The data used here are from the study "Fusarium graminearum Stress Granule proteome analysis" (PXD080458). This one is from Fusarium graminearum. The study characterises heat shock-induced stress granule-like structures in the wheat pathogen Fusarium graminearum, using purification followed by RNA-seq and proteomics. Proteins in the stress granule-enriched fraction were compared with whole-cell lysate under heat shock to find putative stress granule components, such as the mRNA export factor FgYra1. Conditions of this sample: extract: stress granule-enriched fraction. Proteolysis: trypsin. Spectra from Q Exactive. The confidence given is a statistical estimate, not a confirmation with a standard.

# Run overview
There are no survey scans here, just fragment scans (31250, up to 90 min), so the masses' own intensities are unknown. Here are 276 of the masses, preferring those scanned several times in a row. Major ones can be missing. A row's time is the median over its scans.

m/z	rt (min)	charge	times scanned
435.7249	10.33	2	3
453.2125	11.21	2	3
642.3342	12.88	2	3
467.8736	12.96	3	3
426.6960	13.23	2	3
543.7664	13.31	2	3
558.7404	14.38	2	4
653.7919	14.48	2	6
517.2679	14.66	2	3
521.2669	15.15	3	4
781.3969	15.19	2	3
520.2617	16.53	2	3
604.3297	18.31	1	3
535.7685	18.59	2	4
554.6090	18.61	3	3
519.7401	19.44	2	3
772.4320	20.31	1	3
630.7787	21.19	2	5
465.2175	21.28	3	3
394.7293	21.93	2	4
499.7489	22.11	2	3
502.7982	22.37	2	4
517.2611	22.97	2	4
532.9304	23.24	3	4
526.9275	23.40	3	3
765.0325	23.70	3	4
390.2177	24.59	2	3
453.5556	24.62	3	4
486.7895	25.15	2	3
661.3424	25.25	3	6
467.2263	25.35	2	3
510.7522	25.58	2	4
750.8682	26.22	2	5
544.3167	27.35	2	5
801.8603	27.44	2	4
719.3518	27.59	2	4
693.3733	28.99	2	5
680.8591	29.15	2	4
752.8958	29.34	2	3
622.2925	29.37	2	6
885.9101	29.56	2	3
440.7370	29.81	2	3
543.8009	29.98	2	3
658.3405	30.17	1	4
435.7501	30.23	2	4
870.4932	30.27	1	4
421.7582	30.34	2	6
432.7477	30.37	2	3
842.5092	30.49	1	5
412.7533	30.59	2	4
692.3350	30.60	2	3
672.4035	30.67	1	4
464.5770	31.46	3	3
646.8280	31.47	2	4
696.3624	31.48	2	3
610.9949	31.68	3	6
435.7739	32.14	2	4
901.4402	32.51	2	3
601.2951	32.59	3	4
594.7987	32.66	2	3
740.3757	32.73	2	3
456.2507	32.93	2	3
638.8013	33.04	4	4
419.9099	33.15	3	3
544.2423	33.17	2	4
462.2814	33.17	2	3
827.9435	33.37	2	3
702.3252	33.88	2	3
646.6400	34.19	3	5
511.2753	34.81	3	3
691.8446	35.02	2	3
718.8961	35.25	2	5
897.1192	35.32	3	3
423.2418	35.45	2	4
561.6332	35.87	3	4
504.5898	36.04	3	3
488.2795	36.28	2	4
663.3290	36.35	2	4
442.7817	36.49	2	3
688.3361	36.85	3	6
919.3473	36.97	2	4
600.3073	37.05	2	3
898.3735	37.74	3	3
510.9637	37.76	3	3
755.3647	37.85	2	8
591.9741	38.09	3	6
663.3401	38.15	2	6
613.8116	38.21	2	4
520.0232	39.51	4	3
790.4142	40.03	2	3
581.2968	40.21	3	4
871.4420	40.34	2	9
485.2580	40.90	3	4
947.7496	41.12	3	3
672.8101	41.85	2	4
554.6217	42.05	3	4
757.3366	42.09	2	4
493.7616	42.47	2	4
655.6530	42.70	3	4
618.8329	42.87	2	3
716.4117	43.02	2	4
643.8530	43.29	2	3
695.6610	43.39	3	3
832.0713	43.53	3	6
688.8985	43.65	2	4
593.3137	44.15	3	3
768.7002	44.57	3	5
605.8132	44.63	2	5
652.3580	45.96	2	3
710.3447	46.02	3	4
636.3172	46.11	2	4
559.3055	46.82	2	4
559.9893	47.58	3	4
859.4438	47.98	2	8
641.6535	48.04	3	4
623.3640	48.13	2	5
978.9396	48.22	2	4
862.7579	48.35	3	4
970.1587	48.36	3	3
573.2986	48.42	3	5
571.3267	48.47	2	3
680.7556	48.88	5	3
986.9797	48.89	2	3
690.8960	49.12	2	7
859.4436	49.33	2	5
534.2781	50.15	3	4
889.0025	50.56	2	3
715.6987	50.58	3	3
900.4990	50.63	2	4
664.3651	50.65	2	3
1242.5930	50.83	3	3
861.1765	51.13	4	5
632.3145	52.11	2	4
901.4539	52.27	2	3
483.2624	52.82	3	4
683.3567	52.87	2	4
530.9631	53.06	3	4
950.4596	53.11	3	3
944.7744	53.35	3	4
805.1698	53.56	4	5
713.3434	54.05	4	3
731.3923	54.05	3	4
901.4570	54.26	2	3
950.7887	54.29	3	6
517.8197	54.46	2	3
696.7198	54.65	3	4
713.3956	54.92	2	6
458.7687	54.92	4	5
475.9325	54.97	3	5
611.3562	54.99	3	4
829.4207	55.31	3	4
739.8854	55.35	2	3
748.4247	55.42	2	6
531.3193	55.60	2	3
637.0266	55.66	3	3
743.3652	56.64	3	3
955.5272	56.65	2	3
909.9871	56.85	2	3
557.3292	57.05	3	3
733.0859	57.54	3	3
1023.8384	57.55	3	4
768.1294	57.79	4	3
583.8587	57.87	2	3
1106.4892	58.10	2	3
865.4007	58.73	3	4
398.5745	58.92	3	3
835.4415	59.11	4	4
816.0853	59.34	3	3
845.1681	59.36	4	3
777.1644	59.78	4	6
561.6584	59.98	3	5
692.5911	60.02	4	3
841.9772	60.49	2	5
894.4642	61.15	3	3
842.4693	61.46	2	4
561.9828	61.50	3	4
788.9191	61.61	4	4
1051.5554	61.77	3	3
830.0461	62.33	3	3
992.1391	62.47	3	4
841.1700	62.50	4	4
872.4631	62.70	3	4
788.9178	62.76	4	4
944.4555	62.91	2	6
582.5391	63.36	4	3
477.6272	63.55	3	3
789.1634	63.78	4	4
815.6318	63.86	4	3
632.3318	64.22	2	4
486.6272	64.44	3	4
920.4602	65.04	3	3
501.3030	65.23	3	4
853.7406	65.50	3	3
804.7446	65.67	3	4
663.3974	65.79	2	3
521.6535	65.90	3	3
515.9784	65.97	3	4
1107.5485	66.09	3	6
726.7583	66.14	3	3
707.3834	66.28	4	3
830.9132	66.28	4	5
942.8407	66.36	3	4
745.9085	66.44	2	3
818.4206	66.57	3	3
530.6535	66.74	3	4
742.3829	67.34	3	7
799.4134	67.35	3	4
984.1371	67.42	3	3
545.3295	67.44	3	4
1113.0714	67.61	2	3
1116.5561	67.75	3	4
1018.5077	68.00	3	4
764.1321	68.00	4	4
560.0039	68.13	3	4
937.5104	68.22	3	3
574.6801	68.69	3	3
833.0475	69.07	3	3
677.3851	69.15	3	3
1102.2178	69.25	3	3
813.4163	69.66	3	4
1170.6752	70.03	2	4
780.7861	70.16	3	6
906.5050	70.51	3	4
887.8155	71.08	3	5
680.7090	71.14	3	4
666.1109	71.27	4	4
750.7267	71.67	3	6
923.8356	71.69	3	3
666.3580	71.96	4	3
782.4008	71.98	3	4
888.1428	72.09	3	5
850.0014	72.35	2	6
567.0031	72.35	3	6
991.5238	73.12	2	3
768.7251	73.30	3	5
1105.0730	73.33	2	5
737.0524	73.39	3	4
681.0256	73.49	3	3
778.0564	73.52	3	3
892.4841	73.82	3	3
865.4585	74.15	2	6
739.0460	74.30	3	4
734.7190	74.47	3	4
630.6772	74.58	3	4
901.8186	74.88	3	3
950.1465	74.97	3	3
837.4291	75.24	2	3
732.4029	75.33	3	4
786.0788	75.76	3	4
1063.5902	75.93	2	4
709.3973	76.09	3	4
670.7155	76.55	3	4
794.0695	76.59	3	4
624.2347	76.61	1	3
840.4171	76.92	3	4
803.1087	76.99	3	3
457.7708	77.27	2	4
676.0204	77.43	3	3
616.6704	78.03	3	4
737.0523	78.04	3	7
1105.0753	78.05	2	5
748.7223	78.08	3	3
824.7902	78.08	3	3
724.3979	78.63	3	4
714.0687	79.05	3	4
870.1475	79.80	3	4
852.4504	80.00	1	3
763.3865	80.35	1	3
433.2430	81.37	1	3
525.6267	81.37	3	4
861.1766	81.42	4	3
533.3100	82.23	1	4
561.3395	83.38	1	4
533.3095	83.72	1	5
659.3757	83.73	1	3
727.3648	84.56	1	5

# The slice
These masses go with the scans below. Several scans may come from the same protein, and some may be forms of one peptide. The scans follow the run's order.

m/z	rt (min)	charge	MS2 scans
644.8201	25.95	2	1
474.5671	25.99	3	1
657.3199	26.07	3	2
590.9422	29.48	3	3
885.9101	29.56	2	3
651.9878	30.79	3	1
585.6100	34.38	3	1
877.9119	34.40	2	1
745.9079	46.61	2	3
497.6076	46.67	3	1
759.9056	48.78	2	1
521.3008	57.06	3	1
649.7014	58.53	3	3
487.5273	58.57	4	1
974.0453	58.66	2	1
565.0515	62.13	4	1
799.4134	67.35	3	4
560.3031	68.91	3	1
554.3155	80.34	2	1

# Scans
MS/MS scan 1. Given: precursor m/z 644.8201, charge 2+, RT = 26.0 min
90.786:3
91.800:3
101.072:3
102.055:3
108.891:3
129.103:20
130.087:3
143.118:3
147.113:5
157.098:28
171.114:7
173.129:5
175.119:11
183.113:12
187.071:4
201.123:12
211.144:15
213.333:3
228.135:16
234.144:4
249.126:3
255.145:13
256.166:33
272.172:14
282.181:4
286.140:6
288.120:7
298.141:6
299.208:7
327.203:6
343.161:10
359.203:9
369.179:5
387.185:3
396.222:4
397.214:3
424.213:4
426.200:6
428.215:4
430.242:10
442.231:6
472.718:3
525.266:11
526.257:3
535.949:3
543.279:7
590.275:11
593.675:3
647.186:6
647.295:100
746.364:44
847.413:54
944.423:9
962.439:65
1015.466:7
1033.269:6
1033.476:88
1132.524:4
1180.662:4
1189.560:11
Assigned peaks: 175.119 y_1 +R, 272.172 y_2 +P, 359.203 y_3 +S, 430.242 y_4 +A, 590.275 y_5 +C[Carbamidomethyl], 647.295 y_6 +G, 746.364 y_7 +V, 847.413 y_8 +T, 424.213 y_8²⁺, 962.439 y_9 +D, 1033.476 y_10 +A, 1189.560 y_12 +GV, 157.098 b_2 +VG, 256.166 b_3 +V, 327.203 b_4 +A, 442.231 b_5 +D, 543.279 b_6 +T, 255.145 y_2-NH3, 944.423 y_9-H2O, 472.718 y_9-H2O²⁺, 1015.466 y_10-H2O, 525.266 b_6-H2O, 129.103 a_2, 299.208 a_4, 143.118 int. VA-CO, 171.114 int. VA, 173.129 int. TV-CO, 183.113 int. TV-H2O, 187.071 int. AD, 201.123 int. TV, 228.135 int. GVA, 286.140 int. VAD, 288.120 int. ADT, 343.161 int. GVAD, 387.185 int. VADT
Call: VGVADTVGC[Carbamidomethyl]ASPR
Estimated confidence: 99%
Source protein: homocitrate synthase (FUG_LOCUS133263, A0A4E9DSD2, Gibberella zeae)

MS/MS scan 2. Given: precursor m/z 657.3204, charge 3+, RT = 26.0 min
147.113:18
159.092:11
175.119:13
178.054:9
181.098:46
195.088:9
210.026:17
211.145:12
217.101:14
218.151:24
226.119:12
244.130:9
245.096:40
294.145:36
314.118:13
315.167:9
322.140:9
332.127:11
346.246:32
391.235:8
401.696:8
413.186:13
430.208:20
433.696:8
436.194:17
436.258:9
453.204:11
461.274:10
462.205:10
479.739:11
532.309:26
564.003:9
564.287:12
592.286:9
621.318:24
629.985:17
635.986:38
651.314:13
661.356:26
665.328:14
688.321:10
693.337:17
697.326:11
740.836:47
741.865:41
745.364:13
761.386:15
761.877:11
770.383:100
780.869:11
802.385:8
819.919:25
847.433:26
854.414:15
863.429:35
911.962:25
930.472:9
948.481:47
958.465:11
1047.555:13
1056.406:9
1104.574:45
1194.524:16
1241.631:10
Assigned peaks: 147.113 y_1 +K, 218.151 y_2 +A, 346.246 y_3 +K, 461.274 y_4 +D, 532.309 y_5 +A, 661.356 y_6 +E, 847.433 y_7 +W, 948.481 y_8 +T, 1047.555 y_9 +V, 1104.574 y_10 +G, 1241.631 y_11 +H, 621.318 y_11²⁺, 741.865 y_14²⁺ +PGS, 770.383 y_15²⁺ +G, 819.919 y_16²⁺ +V, 863.429 y_17²⁺ +S, 911.962 y_18²⁺ +P, 245.096 b_2 +M[Oxidation]P, 332.127 b_3 +S, 433.696 b_9²⁺, 462.205 b_10²⁺ +G, 930.472 y_8-H2O, 761.877 y_15-NH3²⁺, 181.098 b_2-CH4SO, 314.118 b_3-H2O, 413.186 b_4-H2O, 665.328 b_8-CH4SO, 802.385 b_9-CH4SO, 453.204 b_10-H2O²⁺, 217.101 a_2, 635.986 precursor-CH4SO³⁺, 651.314 precursor-H2O³⁺, 195.088 int. HG, 244.130 int. DK, 315.167 int. ADK, 436.194 int. PGSHG, 159.092 immonium W
Call: M[Oxidation]PSVGPGSHGVTWEADKAK
Estimated confidence: 99%
Source protein: Uncharacterized protein (MDCFG202_LOCUS51025, A0A8H3JUD4, Gibberella zeae)

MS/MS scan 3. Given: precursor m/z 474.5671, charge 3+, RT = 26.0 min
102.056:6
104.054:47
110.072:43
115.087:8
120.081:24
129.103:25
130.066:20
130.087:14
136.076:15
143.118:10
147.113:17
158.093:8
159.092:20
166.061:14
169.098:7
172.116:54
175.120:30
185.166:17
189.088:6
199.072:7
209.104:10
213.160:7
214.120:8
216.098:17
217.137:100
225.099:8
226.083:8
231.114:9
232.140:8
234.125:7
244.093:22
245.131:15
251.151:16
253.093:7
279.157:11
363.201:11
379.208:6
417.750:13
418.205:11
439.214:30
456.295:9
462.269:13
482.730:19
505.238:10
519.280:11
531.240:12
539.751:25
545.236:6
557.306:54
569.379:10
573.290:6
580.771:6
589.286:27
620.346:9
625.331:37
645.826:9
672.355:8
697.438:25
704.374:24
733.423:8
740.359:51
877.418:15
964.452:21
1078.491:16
Assigned peaks: 175.120 y_1 +R, 363.201 y_3 +TS, 462.269 y_4 +V, 625.331 y_5 +Y, 740.359 y_6 +D, 877.418 y_7 +H, 439.214 y_7²⁺, 964.452 y_8 +S, 482.730 y_8²⁺, 1078.491 y_9 +N, 539.751 y_9²⁺, 589.286 y_10²⁺ +V, 645.826 y_11²⁺ +I, 245.131 b_2 +MI, 580.771 b_10²⁺, 158.093 y_1-NH3, 531.240 y_9-NH3²⁺, 217.137 a_2, 185.166 int. IV-CO, 189.088 int. TS, 213.160 int. IV, 214.120 int. VN, 225.099 int. SH, 253.093 int. HD, 104.054 immonium M, 110.072 immonium H, 136.076 immonium Y
Call: MIVNSHDYVTSR
Estimated confidence: 99%
Source protein: homocitrate synthase (FUG_LOCUS133263, A0A4E9DSD2, Gibberella zeae)

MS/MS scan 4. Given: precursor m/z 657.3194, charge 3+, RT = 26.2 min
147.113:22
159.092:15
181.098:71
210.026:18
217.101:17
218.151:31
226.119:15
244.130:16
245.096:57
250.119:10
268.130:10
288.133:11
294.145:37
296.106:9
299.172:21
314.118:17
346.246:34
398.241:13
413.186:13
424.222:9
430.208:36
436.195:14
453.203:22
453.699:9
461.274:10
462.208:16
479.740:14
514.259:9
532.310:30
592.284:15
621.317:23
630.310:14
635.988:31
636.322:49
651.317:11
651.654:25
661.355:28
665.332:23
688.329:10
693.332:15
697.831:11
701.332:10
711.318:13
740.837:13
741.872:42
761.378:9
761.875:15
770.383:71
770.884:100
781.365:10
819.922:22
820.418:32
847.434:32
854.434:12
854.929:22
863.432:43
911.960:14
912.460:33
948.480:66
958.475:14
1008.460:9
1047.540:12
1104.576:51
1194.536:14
Same precursor as scan 2 and at about the same time. Recurring here: that scan's y_9, y_10, y_11²⁺, y_14²⁺, y_15²⁺, y_16²⁺, y_17²⁺ and y_18²⁺.
Assigned peaks: 147.113 y_1 +K, 218.151 y_2 +A, 346.246 y_3 +K, 461.274 y_4 +D, 532.310 y_5 +A, 661.355 y_6 +E, 847.434 y_7 +W, 424.222 y_7²⁺, 948.480 y_8 +T, 1047.540 y_9 +V, 1104.576 y_10 +G, 621.317 y_11²⁺ +H, 741.872 y_14²⁺ +PGS, 770.383 y_15²⁺ +G, 819.922 y_16²⁺ +V, 863.432 y_17²⁺ +S, 911.960 y_18²⁺ +P, 245.096 b_2 +M[Oxidation]P, 462.208 b_10²⁺, 761.378 y_15-H2O²⁺, 761.875 y_15-NH3²⁺, 854.434 y_17-H2O²⁺, 854.929 y_17-NH3²⁺, 181.098 b_2-CH4SO, 268.130 b_3-CH4SO, 314.118 b_3-H2O, 413.186 b_4-H2O, 665.332 b_8-CH4SO, 711.318 b_8-H2O, 453.203 b_10-H2O²⁺, 958.475 b_11-CH4SO, 217.101 a_2, 635.988 precursor-CH4SO³⁺, 651.317 precursor-H2O³⁺, 244.130 int. DK, 288.133 int. TW, 436.195 int. PGSHG, 159.092 immonium W, 636.322 precursor-CH4SO³⁺ M+1, 651.654 precursor-H2O³⁺ M+1, 770.884 y_15²⁺ M+1, 820.418 y_16²⁺ M+1
Call: M[Oxidation]PSVGPGSHGVTWEADKAK
Estimated confidence: 99%
Source protein: Uncharacterized protein (MDCFG202_LOCUS51025, A0A8H3JUD4, Gibberella zeae)

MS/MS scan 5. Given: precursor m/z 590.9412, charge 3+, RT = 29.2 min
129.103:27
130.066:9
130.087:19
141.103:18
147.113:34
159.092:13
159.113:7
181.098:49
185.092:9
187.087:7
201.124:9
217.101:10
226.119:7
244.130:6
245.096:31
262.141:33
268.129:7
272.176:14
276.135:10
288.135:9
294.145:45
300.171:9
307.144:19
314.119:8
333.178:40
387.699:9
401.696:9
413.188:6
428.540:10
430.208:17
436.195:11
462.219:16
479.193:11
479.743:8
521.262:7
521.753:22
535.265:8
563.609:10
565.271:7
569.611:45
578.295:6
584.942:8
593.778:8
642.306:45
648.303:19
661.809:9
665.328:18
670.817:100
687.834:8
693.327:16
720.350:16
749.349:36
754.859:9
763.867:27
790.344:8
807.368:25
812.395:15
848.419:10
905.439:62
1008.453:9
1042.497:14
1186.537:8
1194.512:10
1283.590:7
Against scan 4, the neutral mass is about 199.13 Da lighter. Recurring here: scan 4's b_2 and y_1. Moved by the same mass: that scan's y_4 to 262.141 (y_2 here), y_5 to 333.178 (y_3 here), y_6 to 462.219 (y_4 here), y_7 to 648.303 (y_5 here), y_8 to 749.349 (y_6 here).
Assigned peaks: 147.113 y_1 +K, 262.141 y_2 +D, 333.178 y_3 +A, 462.219 y_4 +E, 648.303 y_5 +W, 749.349 y_6 +T, 848.419 y_7 +V, 905.439 y_8 +G, 1042.497 y_9 +H, 521.753 y_9²⁺, 565.271 y_10²⁺ +S, 593.778 y_11²⁺ +G, 642.306 y_12²⁺ +P, 670.817 y_13²⁺ +G, 720.350 y_14²⁺ +V, 763.867 y_15²⁺ +S, 812.395 y_16²⁺ +P, 245.096 b_2 +M[Oxidation]P, 129.103 y_1-H2O, 130.087 y_1-NH3, 244.130 y_2-H2O, 661.809 y_13-H2O²⁺, 754.859 y_15-H2O²⁺, 181.098 b_2-CH4SO, 268.129 b_3-CH4SO, 314.119 b_3-H2O, 413.188 b_4-H2O, 578.295 b_7-CH4SO, 665.328 b_8-CH4SO, 217.101 a_2, 569.611 precursor-CH4SO³⁺, 584.942 precursor-H2O³⁺, 185.092 int. PS, 201.124 int. VT, 288.135 int. TW, 436.195 int. PGSHG, 535.265 int. PGSHGV, 159.092 immonium W
Call: M[Oxidation]PSVGPGSHGVTWEADK
Estimated confidence: 99%
Source protein: Uncharacterized protein (MDCFG202_LOCUS51025, A0A8H3JUD4, Gibberella zeae)

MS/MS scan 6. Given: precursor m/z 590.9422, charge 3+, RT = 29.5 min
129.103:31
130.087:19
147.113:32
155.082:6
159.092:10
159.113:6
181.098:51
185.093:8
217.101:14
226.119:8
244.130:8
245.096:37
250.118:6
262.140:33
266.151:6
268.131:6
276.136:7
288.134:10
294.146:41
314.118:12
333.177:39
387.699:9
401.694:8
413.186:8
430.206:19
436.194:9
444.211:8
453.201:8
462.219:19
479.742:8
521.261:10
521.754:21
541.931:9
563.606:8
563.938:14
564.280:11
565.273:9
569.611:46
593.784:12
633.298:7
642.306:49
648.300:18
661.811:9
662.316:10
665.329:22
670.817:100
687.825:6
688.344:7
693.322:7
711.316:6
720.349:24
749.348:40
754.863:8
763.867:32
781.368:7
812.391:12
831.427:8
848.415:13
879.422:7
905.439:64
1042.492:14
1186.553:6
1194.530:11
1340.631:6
Same precursor as scan 5 and at about the same time. The peaks in common include scan 5's y_9²⁺, y_10²⁺, y_11²⁺, y_12²⁺, y_13²⁺, y_14²⁺, y_15²⁺ and y_16²⁺.
Assigned peaks: 147.113 y_1 +K, 262.140 y_2 +D, 333.177 y_3 +A, 462.219 y_4 +E, 648.300 y_5 +W, 749.348 y_6 +T, 848.415 y_7 +V, 905.439 y_8 +G, 1042.492 y_9 +H, 521.754 y_9²⁺, 565.273 y_10²⁺ +S, 1186.553 y_11 +G, 593.784 y_11²⁺, 642.306 y_12²⁺ +P, 1340.631 y_13 +G, 670.817 y_13²⁺, 720.349 y_14²⁺ +V, 763.867 y_15²⁺ +S, 812.391 y_16²⁺ +P, 541.931 y_16³⁺, 245.096 b_2 +M[Oxidation]P, 129.103 y_1-H2O, 130.087 y_1-NH3, 244.130 y_2-H2O, 444.211 y_4-H2O, 633.298 y_12-H2O²⁺, 661.811 y_13-H2O²⁺, 754.863 y_15-H2O²⁺, 181.098 b_2-CH4SO, 268.131 b_3-CH4SO, 314.118 b_3-H2O, 413.186 b_4-H2O, 665.329 b_8-CH4SO, 711.316 b_8-H2O, 453.201 b_10-H2O²⁺, 217.101 a_2, 569.611 precursor-CH4SO³⁺, 155.082 int. GP, 185.093 int. PS, 288.134 int. TW, 436.194 int. PGSHG, 159.092 immonium W, 662.316 y_13-H2O²⁺ M+1
Call: M[Oxidation]PSVGPGSHGVTWEADK
Estimated confidence: 99%
Source protein: Uncharacterized protein (MDCFG202_LOCUS51025, A0A8H3JUD4, Gibberella zeae)

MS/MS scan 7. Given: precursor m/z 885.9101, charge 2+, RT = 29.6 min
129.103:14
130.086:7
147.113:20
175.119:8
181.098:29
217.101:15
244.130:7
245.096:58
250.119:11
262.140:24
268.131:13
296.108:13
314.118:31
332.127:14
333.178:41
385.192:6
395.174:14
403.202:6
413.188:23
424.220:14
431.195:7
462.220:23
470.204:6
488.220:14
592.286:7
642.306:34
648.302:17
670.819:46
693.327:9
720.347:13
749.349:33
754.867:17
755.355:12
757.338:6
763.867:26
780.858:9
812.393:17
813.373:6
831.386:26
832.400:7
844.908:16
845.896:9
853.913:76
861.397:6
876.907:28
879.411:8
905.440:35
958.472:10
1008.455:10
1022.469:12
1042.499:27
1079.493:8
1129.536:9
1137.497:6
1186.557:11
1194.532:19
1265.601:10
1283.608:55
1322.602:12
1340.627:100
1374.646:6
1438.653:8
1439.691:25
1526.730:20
Same neutral mass as scan 6, in a different charge state and at about the same time. Recurring here: that scan's y_9, y_11, y_12²⁺, y_13, y_13²⁺, y_14²⁺, y_15²⁺ and y_16²⁺.
Assigned peaks: 147.113 y_1 +K, 262.140 y_2 +D, 333.178 y_3 +A, 462.220 y_4 +E, 648.302 y_5 +W, 749.349 y_6 +T, 905.440 y_8 +GV, 1042.499 y_9 +H, 1129.536 y_10 +S, 1186.557 y_11 +G, 1283.608 y_12 +P, 642.306 y_12²⁺, 1340.627 y_13 +G, 670.819 y_13²⁺, 1439.691 y_14 +V, 720.347 y_14²⁺, 1526.730 y_15 +S, 763.867 y_15²⁺, 812.393 y_16²⁺ +P, 245.096 b_2 +M[Oxidation]P, 332.127 b_3 +S, 431.195 b_4 +V, 488.220 b_5 +G, 1022.469 b_11, 1438.653 b_14 +TWE, 755.355 b_15²⁺ +A, 129.103 y_1-H2O, 130.086 y_1-NH3, 244.130 y_2-H2O, 831.386 y_7-NH3, 1265.601 y_12-H2O, 1322.602 y_13-H2O, 754.867 y_15-H2O²⁺, 181.098 b_2-CH4SO, 268.131 b_3-CH4SO, 314.118 b_3-H2O, 413.188 b_4-H2O, 424.220 b_5-CH4SO, 470.204 b_5-H2O, 958.472 b_11-CH4SO, 1374.646 b_14-CH4SO, 217.101 a_2, 403.202 a_4, 853.913 precursor-CH4SO²⁺, 876.907 precursor-H2O²⁺
Call: M[Oxidation]PSVGPGSHGVTWEADK
Estimated confidence: 99%
Source protein: Uncharacterized protein (MDCFG202_LOCUS51025, A0A8H3JUD4, Gibberella zeae)

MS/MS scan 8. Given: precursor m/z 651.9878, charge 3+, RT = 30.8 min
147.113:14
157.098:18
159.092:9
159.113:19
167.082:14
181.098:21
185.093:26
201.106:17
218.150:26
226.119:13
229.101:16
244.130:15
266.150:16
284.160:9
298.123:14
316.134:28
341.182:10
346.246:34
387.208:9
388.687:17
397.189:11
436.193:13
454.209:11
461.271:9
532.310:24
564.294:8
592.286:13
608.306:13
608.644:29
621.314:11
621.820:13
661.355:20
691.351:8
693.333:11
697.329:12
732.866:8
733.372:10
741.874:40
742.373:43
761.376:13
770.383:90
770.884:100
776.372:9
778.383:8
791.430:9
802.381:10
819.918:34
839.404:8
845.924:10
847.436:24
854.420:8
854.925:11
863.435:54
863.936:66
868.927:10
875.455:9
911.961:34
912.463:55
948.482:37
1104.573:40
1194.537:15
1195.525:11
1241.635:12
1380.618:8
Compared with scan 4, this peptide measures about 15.99 Da lighter. The peaks in common include scan 4's y_8, y_10, y_11²⁺, y_14²⁺, y_15²⁺, y_16²⁺, y_17²⁺ and y_18²⁺. Shifted by that mass, divided by the ion's charge: scan 4's b_2 to 229.101, b_10²⁺ to 454.209.
Assigned peaks: 147.113 y_1 +K, 218.150 y_2 +A, 346.246 y_3 +K, 461.271 y_4 +D, 532.310 y_5 +A, 661.355 y_6 +E, 847.436 y_7 +W, 948.482 y_8 +T, 1104.573 y_10 +GV, 1241.635 y_11 +H, 621.314 y_11²⁺, 741.874 y_14²⁺ +PGS, 770.383 y_15²⁺ +G, 819.918 y_16²⁺ +V, 863.435 y_17²⁺ +S, 911.961 y_18²⁺ +P, 608.306 y_18³⁺, 229.101 b_2 +MP, 316.134 b_3 +S, 454.209 b_10²⁺, 732.866 y_14-H2O²⁺, 761.376 y_15-H2O²⁺, 854.925 y_17-NH3²⁺, 298.123 b_3-H2O, 397.189 b_4-H2O, 201.106 a_2, 157.098 int. VG, 167.082 int. PS-H2O, 185.093 int. PS, 244.130 int. DK, 266.150 int. PSV-H2O, 284.160 int. PSV, 341.182 int. PSVG, 436.193 int. PGSHG, 159.092 immonium W, 621.820 y_11²⁺ M+1, 733.372 y_14-H2O²⁺ M+1, 742.373 y_14²⁺ M+1, 770.884 y_15²⁺ M+1, 863.936 y_17²⁺ M+1, 912.463 y_18²⁺ M+1
Call: MPSVGPGSHGVTWEADKAK
Estimated confidence: 99%
Source protein: Uncharacterized protein (MDCFG202_LOCUS51025, A0A8H3JUD4, Gibberella zeae)

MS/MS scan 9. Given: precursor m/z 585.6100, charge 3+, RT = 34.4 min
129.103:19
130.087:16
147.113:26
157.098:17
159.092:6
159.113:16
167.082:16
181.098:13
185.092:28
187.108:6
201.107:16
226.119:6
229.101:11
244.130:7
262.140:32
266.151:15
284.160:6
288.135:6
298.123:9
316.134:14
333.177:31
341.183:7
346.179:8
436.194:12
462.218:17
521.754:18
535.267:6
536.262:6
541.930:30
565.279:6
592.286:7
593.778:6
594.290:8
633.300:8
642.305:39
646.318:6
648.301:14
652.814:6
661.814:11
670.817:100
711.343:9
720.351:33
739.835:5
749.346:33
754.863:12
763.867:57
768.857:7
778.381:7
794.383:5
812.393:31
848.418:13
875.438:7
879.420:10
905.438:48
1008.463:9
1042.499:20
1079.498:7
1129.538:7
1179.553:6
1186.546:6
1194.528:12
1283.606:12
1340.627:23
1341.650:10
Against scan 5, this peptide measures about 15.99 Da lighter. Recurring here: that scan's y_9, y_9²⁺, y_11²⁺, y_12²⁺, y_13²⁺, y_14²⁺, y_15²⁺ and y_16²⁺. Moved by the same mass: that scan's b_2 to 229.101.
Assigned peaks: 147.113 y_1 +K, 262.140 y_2 +D, 333.177 y_3 +A, 462.218 y_4 +E, 648.301 y_5 +W, 749.346 y_6 +T, 848.418 y_7 +V, 905.438 y_8 +G, 1042.499 y_9 +H, 521.754 y_9²⁺, 1129.538 y_10 +S, 1186.546 y_11 +G, 593.778 y_11²⁺, 1283.606 y_12 +P, 642.305 y_12²⁺, 1340.627 y_13 +G, 670.817 y_13²⁺, 720.351 y_14²⁺ +V, 763.867 y_15²⁺ +S, 812.393 y_16²⁺ +P, 541.930 y_16³⁺, 229.101 b_2 +MP, 316.134 b_3 +S, 129.103 y_1-H2O, 130.087 y_1-NH3, 244.130 y_2-H2O, 633.300 y_12-H2O²⁺, 661.814 y_13-H2O²⁺, 711.343 y_14-H2O²⁺, 754.863 y_15-H2O²⁺, 298.123 b_3-H2O, 201.107 a_2, 288.135 a_3, 157.098 int. VG, 159.113 int. SV-CO, 167.082 int. PS-H2O, 185.092 int. PS, 187.108 int. SV, 266.151 int. PSV-H2O, 284.160 int. PSV, 341.183 int. PSVG, 436.194 int. PGSHG, 535.267 int. PGSHGV, 159.092 immonium W
Call: MPSVGPGSHGVTWEADK
Estimated confidence: 99%
Source protein: Uncharacterized protein (MDCFG202_LOCUS51025, A0A8H3JUD4, Gibberella zeae)

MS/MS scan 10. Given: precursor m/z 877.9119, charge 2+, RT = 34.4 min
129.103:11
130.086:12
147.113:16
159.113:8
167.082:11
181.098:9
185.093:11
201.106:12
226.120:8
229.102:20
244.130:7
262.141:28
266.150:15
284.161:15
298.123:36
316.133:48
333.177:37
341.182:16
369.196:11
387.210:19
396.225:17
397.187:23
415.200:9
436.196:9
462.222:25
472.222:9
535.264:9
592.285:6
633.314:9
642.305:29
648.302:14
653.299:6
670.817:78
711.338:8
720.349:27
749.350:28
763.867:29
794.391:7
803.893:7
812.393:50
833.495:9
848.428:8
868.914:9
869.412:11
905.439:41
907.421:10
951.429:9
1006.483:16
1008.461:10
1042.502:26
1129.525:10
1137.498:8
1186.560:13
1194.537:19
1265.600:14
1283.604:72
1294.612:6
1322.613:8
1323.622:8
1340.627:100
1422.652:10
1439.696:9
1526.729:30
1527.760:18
The same neutral mass as scan 9, at another charge and at about the same time. Recurring here: scan 9's y_11, y_12, y_12²⁺, y_13, y_13²⁺, y_14²⁺, y_15²⁺ and y_16²⁺.
Assigned peaks: 147.113 y_1 +K, 262.141 y_2 +D, 333.177 y_3 +A, 462.222 y_4 +E, 648.302 y_5 +W, 749.350 y_6 +T, 905.439 y_8 +GV, 1042.502 y_9 +H, 1129.525 y_10 +S, 1186.560 y_11 +G, 1283.604 y_12 +P, 642.305 y_12²⁺, 1340.627 y_13 +G, 670.817 y_13²⁺, 1439.696 y_14 +V, 720.349 y_14²⁺, 1526.729 y_15 +S, 763.867 y_15²⁺, 812.393 y_16²⁺ +P, 229.102 b_2 +MP, 316.133 b_3 +S, 415.200 b_4 +V, 472.222 b_5 +G, 907.421 b_10, 1006.483 b_11 +V, 1422.652 b_14 +TWE, 129.103 y_1-H2O, 130.086 y_1-NH3, 244.130 y_2-H2O, 1265.600 y_12-H2O, 1322.613 y_13-H2O, 298.123 b_3-H2O, 397.187 b_4-H2O, 201.106 a_2, 387.210 a_4, 868.914 precursor-H2O²⁺, 167.082 int. PS-H2O, 185.093 int. PS, 266.150 int. PSV-H2O, 284.161 int. PSV, 341.182 int. PSVG, 436.196 int. PGSHG, 535.264 int. PGSHGV, 869.412 precursor-H2O²⁺ M+1, 1323.622 y_13-H2O M+1
Call: MPSVGPGSHGVTWEADK
Estimated confidence: 99%
Source protein: Uncharacterized protein (MDCFG202_LOCUS51025, A0A8H3JUD4, Gibberella zeae)

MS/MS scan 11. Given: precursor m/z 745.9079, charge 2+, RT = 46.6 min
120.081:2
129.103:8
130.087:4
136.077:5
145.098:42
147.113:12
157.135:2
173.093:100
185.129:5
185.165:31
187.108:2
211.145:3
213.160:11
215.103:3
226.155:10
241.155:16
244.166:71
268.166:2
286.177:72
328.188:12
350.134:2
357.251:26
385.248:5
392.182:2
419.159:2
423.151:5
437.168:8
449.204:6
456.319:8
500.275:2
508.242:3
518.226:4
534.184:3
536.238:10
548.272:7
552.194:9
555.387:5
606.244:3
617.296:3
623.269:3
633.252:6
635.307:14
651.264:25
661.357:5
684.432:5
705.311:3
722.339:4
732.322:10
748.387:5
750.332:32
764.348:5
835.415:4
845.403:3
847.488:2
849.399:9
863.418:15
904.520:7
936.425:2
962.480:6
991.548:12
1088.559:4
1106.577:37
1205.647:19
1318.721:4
Assigned peaks: 147.113 y_1 +K, 244.166 y_2 +P, 357.251 y_3 +I, 456.319 y_4 +V, 555.387 y_5 +V, 684.432 y_6 +E, 847.488 y_7 +Y, 904.520 y_8 +G, 991.548 y_9 +S, 1106.577 y_10 +D, 1205.647 y_11 +V, 1318.721 y_12 +L, 173.093 b_2 +TA, 286.177 b_3 +L, 385.248 b_4 +V, 500.275 b_5 +D, 936.425 b_9, 129.103 y_1-H2O, 130.087 y_1-NH3, 226.155 y_2-H2O, 1088.559 y_10-H2O, 268.166 b_3-H2O, 145.098 a_2, 157.135 int. AL-CO, 185.129 int. AL, 185.165 int. LV-CO, 187.108 int. VD-CO, 211.145 int. IP, 213.160 int. LV, 215.103 int. VD, 328.188 int. LVD, 350.134 int. GYE, 392.182 int. YEV, 423.151 int. DSGY, 437.168 int. SGYE, 449.204 int. GYEV, 136.077 immonium Y
Call: TALVDSGYEVVIPK
Estimated confidence: 99%
Source protein: Uncharacterized protein (MDCFG202_LOCUS51025, A0A8H3JUD4, Gibberella zeae)

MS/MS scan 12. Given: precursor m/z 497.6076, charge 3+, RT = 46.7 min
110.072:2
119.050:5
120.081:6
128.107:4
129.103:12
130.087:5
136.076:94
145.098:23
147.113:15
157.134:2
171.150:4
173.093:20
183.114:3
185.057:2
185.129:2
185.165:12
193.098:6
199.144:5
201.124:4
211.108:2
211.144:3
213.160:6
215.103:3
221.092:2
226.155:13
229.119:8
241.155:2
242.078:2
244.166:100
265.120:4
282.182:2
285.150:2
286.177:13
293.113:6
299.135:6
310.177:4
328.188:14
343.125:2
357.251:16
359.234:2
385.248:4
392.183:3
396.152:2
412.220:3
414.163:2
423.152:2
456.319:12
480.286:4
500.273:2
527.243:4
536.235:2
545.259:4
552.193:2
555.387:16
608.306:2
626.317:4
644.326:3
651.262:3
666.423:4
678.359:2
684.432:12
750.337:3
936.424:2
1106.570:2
The same neutral mass as scan 11, in a different charge state and at about the same time. Recurring here: scan 11's b_5, y_1, y_2, y_3, y_4, y_5, y_6 and y_10.
Assigned peaks: 147.113 y_1 +K, 244.166 y_2 +P, 357.251 y_3 +I, 456.319 y_4 +V, 555.387 y_5 +V, 684.432 y_6 +E, 1106.570 y_10, 173.093 b_2 +TA, 286.177 b_3 +L, 385.248 b_4 +V, 500.273 b_5 +D, 644.326 b_7 +SG, 129.103 y_1-H2O, 130.087 y_1-NH3, 226.155 y_2-H2O, 666.423 y_6-H2O, 626.317 b_7-H2O, 145.098 a_2, 157.134 int. AL-CO, 171.150 int. VV-CO, 185.129 int. AL, 185.165 int. LV-CO, 193.098 int. GY-CO, 199.144 int. VV, 201.124 int. EV-CO, 211.108 int. EV-H2O, 211.144 int. IP, 213.160 int. LV, 215.103 int. VD, 221.092 int. GY, 229.119 int. EV, 265.120 int. YE-CO, 293.113 int. YE, 328.188 int. LVD, 392.183 int. YEV, 423.152 int. DSGY, 136.076 immonium Y
Call: TALVDSGYEVVIPK
Estimated confidence: 99%
Source protein: Uncharacterized protein (MDCFG202_LOCUS51025, A0A8H3JUD4, Gibberella zeae)

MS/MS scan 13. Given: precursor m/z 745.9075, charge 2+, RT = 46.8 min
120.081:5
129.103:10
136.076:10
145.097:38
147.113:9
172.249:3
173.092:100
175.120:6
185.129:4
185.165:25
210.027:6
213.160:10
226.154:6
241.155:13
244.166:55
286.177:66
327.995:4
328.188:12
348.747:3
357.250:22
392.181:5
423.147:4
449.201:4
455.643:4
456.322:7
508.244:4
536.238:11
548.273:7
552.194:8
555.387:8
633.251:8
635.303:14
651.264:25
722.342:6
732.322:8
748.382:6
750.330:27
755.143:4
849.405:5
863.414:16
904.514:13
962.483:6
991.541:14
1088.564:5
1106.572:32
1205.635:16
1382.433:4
The same neutral mass as scan 12, in a different charge state and at about the same time. The peaks in common include scan 12's b_2, b_3, y_1, y_2, y_3, y_4, y_5 and y_10.
Assigned peaks: 147.113 y_1 +K, 244.166 y_2 +P, 357.250 y_3 +I, 456.322 y_4 +V, 555.387 y_5 +V, 904.514 y_8 +GYE, 991.541 y_9 +S, 1106.572 y_10 +D, 1205.635 y_11 +V, 173.092 b_2 +TA, 286.177 b_3 +L, 129.103 y_1-H2O, 226.154 y_2-H2O, 1088.564 y_10-H2O, 145.097 a_2, 185.129 int. AL, 185.165 int. LV-CO, 213.160 int. LV, 328.188 int. LVD, 392.181 int. YEV, 449.201 int. GYEV, 136.076 immonium Y
Call: TALVDSGYEVVIPK
Estimated confidence: 99%
Source protein: Uncharacterized protein (MDCFG202_LOCUS51025, A0A8H3JUD4, Gibberella zeae)

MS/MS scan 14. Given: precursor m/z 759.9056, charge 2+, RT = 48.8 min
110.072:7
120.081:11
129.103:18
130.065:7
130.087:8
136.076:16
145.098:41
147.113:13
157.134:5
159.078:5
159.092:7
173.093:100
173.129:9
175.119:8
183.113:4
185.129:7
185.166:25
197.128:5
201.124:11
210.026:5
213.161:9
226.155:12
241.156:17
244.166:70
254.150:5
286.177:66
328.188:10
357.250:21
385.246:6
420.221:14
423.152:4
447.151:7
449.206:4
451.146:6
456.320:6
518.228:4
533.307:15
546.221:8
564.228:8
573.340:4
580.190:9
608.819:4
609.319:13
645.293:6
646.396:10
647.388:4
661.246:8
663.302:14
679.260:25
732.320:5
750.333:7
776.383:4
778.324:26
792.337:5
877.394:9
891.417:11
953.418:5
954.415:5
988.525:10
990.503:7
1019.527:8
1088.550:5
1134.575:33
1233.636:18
Against scan 11, the neutral mass is about 28.00 Da heavier. The peaks in common include that scan's b_2, b_3, b_4, y_1, y_2, y_3 and y_4. Moved by the same mass: scan 11's y_10 to 1134.575, y_11 to 1233.636.
Assigned peaks: 147.113 y_1 +K, 244.166 y_2 +P, 357.250 y_3 +I, 456.320 y_4 +V, 1134.575 y_10, 1233.636 y_11 +V, 173.093 b_2 +TA, 286.177 b_3 +L, 385.246 b_4 +V, 129.103 y_1-H2O, 130.087 y_1-NH3, 226.155 y_2-H2O, 145.098 a_2, 157.134 int. AL-CO, 185.129 int. AL, 185.166 int. LV-CO, 213.161 int. LV, 328.188 int. LVD, 449.206 int. GYEV, 451.146 int. DS[Formyl]GY, 136.076 immonium Y
Call: TALVDS[Formyl]GYEVVIPK
Estimated confidence: 85%
Source protein: Uncharacterized protein (MDCFG202_LOCUS51025, A0A8H3JUD4, Gibberella zeae)

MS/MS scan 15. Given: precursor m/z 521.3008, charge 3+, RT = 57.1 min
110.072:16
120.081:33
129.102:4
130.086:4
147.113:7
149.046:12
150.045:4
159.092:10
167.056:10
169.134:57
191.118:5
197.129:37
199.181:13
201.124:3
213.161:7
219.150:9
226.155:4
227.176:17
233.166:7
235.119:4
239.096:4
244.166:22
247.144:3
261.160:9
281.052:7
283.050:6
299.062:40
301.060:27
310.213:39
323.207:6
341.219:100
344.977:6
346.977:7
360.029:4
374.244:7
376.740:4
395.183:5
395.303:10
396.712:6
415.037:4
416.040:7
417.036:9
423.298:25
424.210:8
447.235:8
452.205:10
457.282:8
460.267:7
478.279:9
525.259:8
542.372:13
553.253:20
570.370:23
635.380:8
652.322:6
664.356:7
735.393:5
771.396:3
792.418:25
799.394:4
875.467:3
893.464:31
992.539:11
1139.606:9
Assigned peaks: 147.113 y_1 +K, 244.166 y_2 +P, 341.219 y_3 +P, 478.279 y_4 +H, 664.356 y_5 +W, 735.393 y_6 +A, 792.418 y_7 +G, 396.712 y_7²⁺, 893.464 y_8 +T, 447.235 y_8²⁺, 992.539 y_9 +V, 1139.606 y_10 +F, 197.129 b_2 +PV, 310.213 b_3 +L, 423.298 b_4 +L, 570.370 b_5 +F, 129.102 y_1-H2O, 130.086 y_1-NH3, 226.155 y_2-H2O, 323.207 y_3-H2O, 460.267 y_4-H2O, 169.134 a_2, 395.303 a_4, 542.372 a_5, 199.181 int. LL-CO, 201.124 int. VT, 213.161 int. VL, 219.150 int. FV-CO, 227.176 int. LL, 233.166 int. LF-CO, 235.119 int. HP, 247.144 int. FV, 261.160 int. LF, 374.244 int. LLF, 395.183 int. AWH, 452.205 int. GAWH, 110.072 immonium H, 120.081 immonium F, 159.092 immonium W
Call: PVLLFVTGAWHPPK
Estimated confidence: 99%
Source protein: Uncharacterized protein (MDCFG202_LOCUS51025, A0A8H3JUD4, Gibberella zeae)

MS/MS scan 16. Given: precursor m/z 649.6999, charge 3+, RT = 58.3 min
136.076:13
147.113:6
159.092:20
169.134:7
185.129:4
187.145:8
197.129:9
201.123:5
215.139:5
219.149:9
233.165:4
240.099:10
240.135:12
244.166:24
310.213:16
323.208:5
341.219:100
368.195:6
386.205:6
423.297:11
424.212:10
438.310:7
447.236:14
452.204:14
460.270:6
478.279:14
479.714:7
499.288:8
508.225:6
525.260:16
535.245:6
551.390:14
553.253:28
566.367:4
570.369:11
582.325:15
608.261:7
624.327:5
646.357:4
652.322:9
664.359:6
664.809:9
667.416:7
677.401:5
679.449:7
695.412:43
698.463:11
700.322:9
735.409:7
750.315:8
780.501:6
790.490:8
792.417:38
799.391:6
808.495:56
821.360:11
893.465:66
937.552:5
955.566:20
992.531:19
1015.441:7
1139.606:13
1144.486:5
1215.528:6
Relative to scan 15, this peptide measures about 385.20 Da heavier. The peaks in common include that scan's y_3, y_4, y_5, y_7, y_8, y_8²⁺, y_9 and y_10. Moved by the same mass: scan 15's b_2 to 582.325 (b_5 here), b_3 to 695.412 (b_6 here), b_4 to 808.495 (b_7 here), b_5 to 955.566 (b_8 here).
Assigned peaks: 147.113 y_1 +K, 244.166 y_2 +P, 341.219 y_3 +P, 478.279 y_4 +H, 664.359 y_5 +W, 792.417 y_7 +GA, 893.465 y_8 +T, 447.236 y_8²⁺, 992.531 y_9 +V, 1139.606 y_10 +F, 386.205 b_3 +[Acetyl]-SQK, 582.325 b_5 +PV, 695.412 b_6 +L, 808.495 b_7 +L, 955.566 b_8 +F, 735.409 b_13²⁺, 323.208 y_3-H2O, 460.270 y_4-H2O, 240.099 b_2-H2O, 677.401 b_6-H2O, 790.490 b_7-H2O, 937.552 b_8-H2O, 667.416 a_6, 780.501 a_7, 169.134 int. PV-CO, 197.129 int. PV, 201.123 int. VT, 310.213 int. PVL, 423.297 int. PVLL, 438.310 int. KPVL, 452.204 int. GAWH, 570.369 int. PVLLF, 159.092 immonium W
Call: [Acetyl]-SQKPVLLFVTGAWHPPK
Estimated confidence: 99%
Source protein: Uncharacterized protein (MDCFG202_LOCUS51025, A0A8H3JUD4, Gibberella zeae)

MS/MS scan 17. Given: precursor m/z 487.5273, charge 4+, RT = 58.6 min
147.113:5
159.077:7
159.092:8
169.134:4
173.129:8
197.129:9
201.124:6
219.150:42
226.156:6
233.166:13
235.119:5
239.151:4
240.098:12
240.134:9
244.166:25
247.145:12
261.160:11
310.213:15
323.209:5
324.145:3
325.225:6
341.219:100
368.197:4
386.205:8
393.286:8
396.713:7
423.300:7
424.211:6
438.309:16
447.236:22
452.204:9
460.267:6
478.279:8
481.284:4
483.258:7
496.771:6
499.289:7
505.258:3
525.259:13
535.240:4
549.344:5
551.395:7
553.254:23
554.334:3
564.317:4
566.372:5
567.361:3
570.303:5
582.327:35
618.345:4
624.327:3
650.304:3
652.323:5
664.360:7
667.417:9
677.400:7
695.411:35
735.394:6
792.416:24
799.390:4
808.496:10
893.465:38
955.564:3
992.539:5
The same neutral mass as scan 16, in a different charge state and at about the same time. The peaks in common include scan 16's y_2, y_3, y_4, y_5, y_7, y_8, y_8²⁺ and y_9.
Assigned peaks: 147.113 y_1 +K, 244.166 y_2 +P, 341.219 y_3 +P, 478.279 y_4 +H, 664.360 y_5 +W, 735.394 y_6 +A, 368.197 y_6²⁺, 792.416 y_7 +G, 396.713 y_7²⁺, 893.465 y_8 +T, 447.236 y_8²⁺, 992.539 y_9 +V, 496.771 y_9²⁺, 570.303 y_10²⁺ +F, 386.205 b_3 +[Acetyl]-SQK, 483.258 b_4 +P, 582.327 b_5 +V, 695.411 b_6 +L, 808.496 b_7 +L, 955.564 b_8 +F, 226.156 y_2-H2O, 323.209 y_3-H2O, 460.267 y_4-H2O, 240.098 b_2-H2O, 564.317 b_5-H2O, 677.400 b_6-H2O, 554.334 a_5, 667.417 a_6, 159.077 int. TG, 169.134 int. PV-CO, 173.129 int. VT-CO, 197.129 int. PV, 201.124 int. VT, 219.150 int. FV-CO, 233.166 int. LF-CO, 235.119 int. HP, 247.145 int. FV, 261.160 int. LF, 310.213 int. PVL, 324.145 int. WH, 325.225 int. KPV, 423.300 int. PVLL, 438.309 int. KPVL, 452.204 int. GAWH, 159.092 immonium W
Call: [Acetyl]-SQKPVLLFVTGAWHPPK
Estimated confidence: 99%
Source protein: Uncharacterized protein (MDCFG202_LOCUS51025, A0A8H3JUD4, Gibberella zeae)

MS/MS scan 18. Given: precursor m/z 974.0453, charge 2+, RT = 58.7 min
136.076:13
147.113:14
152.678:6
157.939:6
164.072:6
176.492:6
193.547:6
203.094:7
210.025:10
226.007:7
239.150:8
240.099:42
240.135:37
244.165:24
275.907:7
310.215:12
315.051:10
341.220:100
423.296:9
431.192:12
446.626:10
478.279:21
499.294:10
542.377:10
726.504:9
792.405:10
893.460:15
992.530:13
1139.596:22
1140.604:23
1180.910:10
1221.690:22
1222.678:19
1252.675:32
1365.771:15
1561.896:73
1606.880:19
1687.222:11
Same neutral mass as scan 16, in a different charge state and at about the same time. Recurring here: that scan's y_1, y_2, y_3, y_4, y_7, y_8, y_9 and y_10.
Assigned peaks: 147.113 y_1 +K, 244.165 y_2 +P, 341.220 y_3 +P, 478.279 y_4 +H, 792.405 y_7 +GAW, 893.460 y_8 +T, 992.530 y_9 +V, 1139.596 y_10 +F, 1252.675 y_11 +L, 1365.771 y_12 +L, 1561.896 y_14 +PV, 1606.880 b_14, 240.099 b_2-H2O, 310.215 int. PVL, 423.296 int. PVLL, 1140.604 y_10 M+1
Call: [Acetyl]-SQKPVLLFVTGAWHPPK
Estimated confidence: 99%
Source protein: Uncharacterized protein (MDCFG202_LOCUS51025, A0A8H3JUD4, Gibberella zeae)

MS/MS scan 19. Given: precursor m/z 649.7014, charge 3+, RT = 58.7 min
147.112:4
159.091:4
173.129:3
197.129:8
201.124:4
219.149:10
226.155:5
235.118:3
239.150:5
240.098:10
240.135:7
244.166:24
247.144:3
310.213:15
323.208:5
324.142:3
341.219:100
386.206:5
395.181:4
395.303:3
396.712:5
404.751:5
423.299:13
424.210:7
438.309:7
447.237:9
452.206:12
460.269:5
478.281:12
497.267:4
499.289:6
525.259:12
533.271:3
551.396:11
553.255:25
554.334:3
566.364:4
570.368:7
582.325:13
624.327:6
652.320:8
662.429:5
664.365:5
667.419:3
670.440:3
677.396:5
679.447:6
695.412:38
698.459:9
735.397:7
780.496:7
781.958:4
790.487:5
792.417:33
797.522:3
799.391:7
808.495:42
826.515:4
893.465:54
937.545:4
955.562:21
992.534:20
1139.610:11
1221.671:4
The same neutral mass as scan 17, in a different charge state and at about the same time. Shared peaks include scan 17's y_4, y_5, y_6, y_7, y_7²⁺, y_8, y_8²⁺ and y_9.
Assigned peaks: 147.112 y_1 +K, 244.166 y_2 +P, 341.219 y_3 +P, 478.281 y_4 +H, 664.365 y_5 +W, 735.397 y_6 +A, 792.417 y_7 +G, 396.712 y_7²⁺, 893.465 y_8 +T, 447.237 y_8²⁺, 992.534 y_9 +V, 1139.610 y_10 +F, 386.206 b_3 +[Acetyl]-SQK, 582.325 b_5 +PV, 695.412 b_6 +L, 808.495 b_7 +L, 404.751 b_7²⁺, 955.562 b_8 +F, 226.155 y_2-H2O, 323.208 y_3-H2O, 460.269 y_4-H2O, 240.098 b_2-H2O, 677.396 b_6-H2O, 790.487 b_7-H2O, 937.545 b_8-H2O, 554.334 a_5, 667.419 a_6, 780.496 a_7, 173.129 int. VT-CO, 197.129 int. PV, 201.124 int. VT, 219.149 int. FV-CO, 235.118 int. HP, 247.144 int. FV, 310.213 int. PVL, 395.181 int. AWH, 423.299 int. PVLL, 438.309 int. KPVL, 452.206 int. GAWH, 570.368 int. PVLLF, 159.091 immonium W
Call: [Acetyl]-SQKPVLLFVTGAWHPPK
Estimated confidence: 99%
Source protein: Uncharacterized protein (MDCFG202_LOCUS51025, A0A8H3JUD4, Gibberella zeae)

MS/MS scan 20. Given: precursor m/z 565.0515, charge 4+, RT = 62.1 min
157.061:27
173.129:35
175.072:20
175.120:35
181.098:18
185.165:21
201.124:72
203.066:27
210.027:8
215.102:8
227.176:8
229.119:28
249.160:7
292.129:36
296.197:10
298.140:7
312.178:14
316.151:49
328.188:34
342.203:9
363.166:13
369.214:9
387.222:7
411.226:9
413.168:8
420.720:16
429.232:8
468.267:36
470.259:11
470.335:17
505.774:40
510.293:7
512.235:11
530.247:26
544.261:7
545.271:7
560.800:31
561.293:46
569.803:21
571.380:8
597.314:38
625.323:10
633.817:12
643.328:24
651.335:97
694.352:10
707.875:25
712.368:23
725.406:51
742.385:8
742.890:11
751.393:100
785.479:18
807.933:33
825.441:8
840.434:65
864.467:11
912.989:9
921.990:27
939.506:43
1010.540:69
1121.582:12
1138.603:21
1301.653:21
Assigned peaks: 175.120 y_1 +R, 312.178 y_2 +H, 468.267 y_4 +GV, 597.314 y_5 +E, 725.406 y_6 +K, 840.434 y_7 +D, 420.720 y_7²⁺, 939.506 y_8 +V, 470.259 y_8²⁺, 1010.540 y_9 +A, 505.774 y_9²⁺, 1138.603 y_10 +Q, 569.803 y_10²⁺, 1301.653 y_11 +Y, 651.335 y_11²⁺, 707.875 y_12²⁺ +L, 751.393 y_13²⁺ +S, 807.933 y_14²⁺ +L, 921.990 y_16²⁺ +DL, 203.066 b_2 +SD, 316.151 b_3 +L, 530.247 b_5 +VD, 643.328 b_6 +L, 561.293 y_10-NH3²⁺, 742.385 y_13-H2O²⁺, 912.989 y_16-H2O²⁺, 298.140 b_3-H2O, 512.235 b_5-H2O, 625.323 b_6-H2O, 825.441 b_8-H2O, 175.072 a_2, 560.800 precursor-NH3⁴⁺, 173.129 int. LS-CO, 201.124 int. LS, 215.102 int. VD, 227.176 int. LL, 229.119 int. DL, 292.129 int. YQ, 328.188 int. DLV, 342.203 int. DLL, 363.166 int. YQA, 429.232 int. DLLS, 742.890 y_13-H2O²⁺ M+1
Call: SDLVDLLSLYQAVDKEGVHR
Estimated confidence: 99%
Source protein: homocitrate synthase (FUG_LOCUS133263, A0A4E9DSD2, Gibberella zeae)

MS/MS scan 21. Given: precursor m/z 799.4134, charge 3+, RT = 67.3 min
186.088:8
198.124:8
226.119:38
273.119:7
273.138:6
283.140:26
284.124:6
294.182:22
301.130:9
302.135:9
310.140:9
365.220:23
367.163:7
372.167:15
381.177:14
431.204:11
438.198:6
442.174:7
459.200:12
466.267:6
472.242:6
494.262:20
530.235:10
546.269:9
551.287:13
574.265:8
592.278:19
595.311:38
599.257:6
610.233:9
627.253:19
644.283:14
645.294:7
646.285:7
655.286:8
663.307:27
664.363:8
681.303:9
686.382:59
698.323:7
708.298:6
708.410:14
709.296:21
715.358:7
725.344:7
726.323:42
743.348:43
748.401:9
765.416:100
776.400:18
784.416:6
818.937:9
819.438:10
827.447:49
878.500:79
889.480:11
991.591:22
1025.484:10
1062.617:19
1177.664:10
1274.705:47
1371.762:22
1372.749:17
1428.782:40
Assigned peaks: -
Call: none found

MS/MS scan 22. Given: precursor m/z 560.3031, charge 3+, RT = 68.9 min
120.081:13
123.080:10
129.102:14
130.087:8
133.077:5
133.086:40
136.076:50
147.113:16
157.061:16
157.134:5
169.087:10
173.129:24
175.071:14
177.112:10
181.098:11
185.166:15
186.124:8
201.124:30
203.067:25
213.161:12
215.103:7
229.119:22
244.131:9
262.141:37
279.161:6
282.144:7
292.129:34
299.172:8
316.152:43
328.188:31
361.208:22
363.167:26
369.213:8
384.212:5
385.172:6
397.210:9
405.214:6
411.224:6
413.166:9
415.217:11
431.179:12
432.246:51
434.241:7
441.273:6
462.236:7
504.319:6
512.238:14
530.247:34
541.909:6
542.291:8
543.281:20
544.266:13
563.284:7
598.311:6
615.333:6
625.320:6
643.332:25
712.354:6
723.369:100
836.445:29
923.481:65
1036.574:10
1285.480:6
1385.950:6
Relative to scan 20, the neutral mass is about 578.29 Da lighter. Shared peaks include scan 20's b_2, b_3, b_5 and b_6. Moved by the same mass: that scan's y_6 to 147.113 (y_1 here), y_7 to 262.141 (y_2 here), y_8 to 361.208 (y_3 here), y_9 to 432.246 (y_4 here), y_11 to 723.369 (y_6 here).
Assigned peaks: 147.113 y_1 +K, 262.141 y_2 +D, 361.208 y_3 +V, 432.246 y_4 +A, 723.369 y_6 +YQ, 836.445 y_7 +L, 923.481 y_8 +S, 1036.574 y_9 +L, 203.067 b_2 +SD, 316.152 b_3 +L, 415.217 b_4 +V, 530.247 b_5 +D, 643.332 b_6 +L, 129.102 y_1-H2O, 130.087 y_1-NH3, 244.131 y_2-H2O, 542.291 y_5-H2O, 543.281 y_5-NH3, 397.210 b_4-H2O, 512.238 b_5-H2O, 625.320 b_6-H2O, 175.071 a_2, 615.333 a_6, 173.129 int. LS-CO, 185.166 int. LV-CO, 201.124 int. LS, 213.161 int. LV, 215.103 int. VD, 229.119 int. DL, 292.129 int. YQ, 299.172 int. QAV, 328.188 int. DLV, 363.167 int. YQA, 405.214 int. LYQ, 441.273 int. LVDL, 462.236 int. YQAV, 136.076 immonium Y
Call: SDLVDLLSLYQAVDK
Estimated confidence: 99%
Source protein: homocitrate synthase (FUG_LOCUS133263, A0A4E9DSD2, Gibberella zeae)

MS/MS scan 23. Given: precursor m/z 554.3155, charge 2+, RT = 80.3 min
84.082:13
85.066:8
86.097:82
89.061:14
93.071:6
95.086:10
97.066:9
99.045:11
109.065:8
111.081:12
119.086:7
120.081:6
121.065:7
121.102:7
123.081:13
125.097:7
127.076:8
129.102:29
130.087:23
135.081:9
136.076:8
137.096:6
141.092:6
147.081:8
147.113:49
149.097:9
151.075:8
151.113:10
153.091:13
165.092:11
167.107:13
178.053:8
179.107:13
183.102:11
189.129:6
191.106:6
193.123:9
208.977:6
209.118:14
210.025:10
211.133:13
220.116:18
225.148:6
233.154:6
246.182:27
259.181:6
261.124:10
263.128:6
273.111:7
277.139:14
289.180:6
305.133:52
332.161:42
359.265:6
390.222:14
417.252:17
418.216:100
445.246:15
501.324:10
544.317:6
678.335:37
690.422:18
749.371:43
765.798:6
Assigned peaks: -
Call: no reliable match

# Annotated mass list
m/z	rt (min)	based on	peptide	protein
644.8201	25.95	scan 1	VGVADTVGC[Carbamidomethyl]ASPR	homocitrate synthase (A0A4E9DSD2)
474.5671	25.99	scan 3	MIVNSHDYVTSR	homocitrate synthase (A0A4E9DSD2)
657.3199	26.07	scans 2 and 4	M[Oxidation]PSVGPGSHGVTWEADKAK	Uncharacterized protein (A0A8H3JUD4)
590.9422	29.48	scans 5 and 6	M[Oxidation]PSVGPGSHGVTWEADK	Uncharacterized protein (A0A8H3JUD4)
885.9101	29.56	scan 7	M[Oxidation]PSVGPGSHGVTWEADK	Uncharacterized protein (A0A8H3JUD4)
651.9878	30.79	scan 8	MPSVGPGSHGVTWEADKAK	Uncharacterized protein (A0A8H3JUD4)
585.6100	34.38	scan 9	MPSVGPGSHGVTWEADK	Uncharacterized protein (A0A8H3JUD4)
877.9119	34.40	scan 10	MPSVGPGSHGVTWEADK	Uncharacterized protein (A0A8H3JUD4)
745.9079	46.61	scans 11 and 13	TALVDSGYEVVIPK	Uncharacterized protein (A0A8H3JUD4)
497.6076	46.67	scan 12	TALVDSGYEVVIPK	Uncharacterized protein (A0A8H3JUD4)
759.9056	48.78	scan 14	TALVDS[Formyl]GYEVVIPK	Uncharacterized protein (A0A8H3JUD4)
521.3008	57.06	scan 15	PVLLFVTGAWHPPK	Uncharacterized protein (A0A8H3JUD4)
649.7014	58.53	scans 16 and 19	[Acetyl]-SQKPVLLFVTGAWHPPK	Uncharacterized protein (A0A8H3JUD4)
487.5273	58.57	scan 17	[Acetyl]-SQKPVLLFVTGAWHPPK	Uncharacterized protein (A0A8H3JUD4)
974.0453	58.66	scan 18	[Acetyl]-SQKPVLLFVTGAWHPPK	Uncharacterized protein (A0A8H3JUD4)
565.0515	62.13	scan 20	SDLVDLLSLYQAVDKEGVHR	homocitrate synthase (A0A4E9DSD2)
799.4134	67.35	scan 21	unassigned	-
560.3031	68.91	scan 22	SDLVDLLSLYQAVDK	homocitrate synthase (A0A4E9DSD2)
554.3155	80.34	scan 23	unassigned	-

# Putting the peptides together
- Scans 1, 3, 20 and 22: 4 peptides of homocitrate synthase (FUG_LOCUS133263, A0A4E9DSD2, Gibberella zeae). These scans cover residues 316-348 and 414-425 of its 553 residues.
- Scans 2, 4, 5, 6, 7, 8, 9, 10, 11, 12, 13, 14, 15, 16, 17, 18 and 19: 5 peptides of Uncharacterized protein (MDCFG202_LOCUS51025, A0A8H3JUD4, Gibberella zeae). These scans cover residues 2-18 and 25-57 of its 252 residues.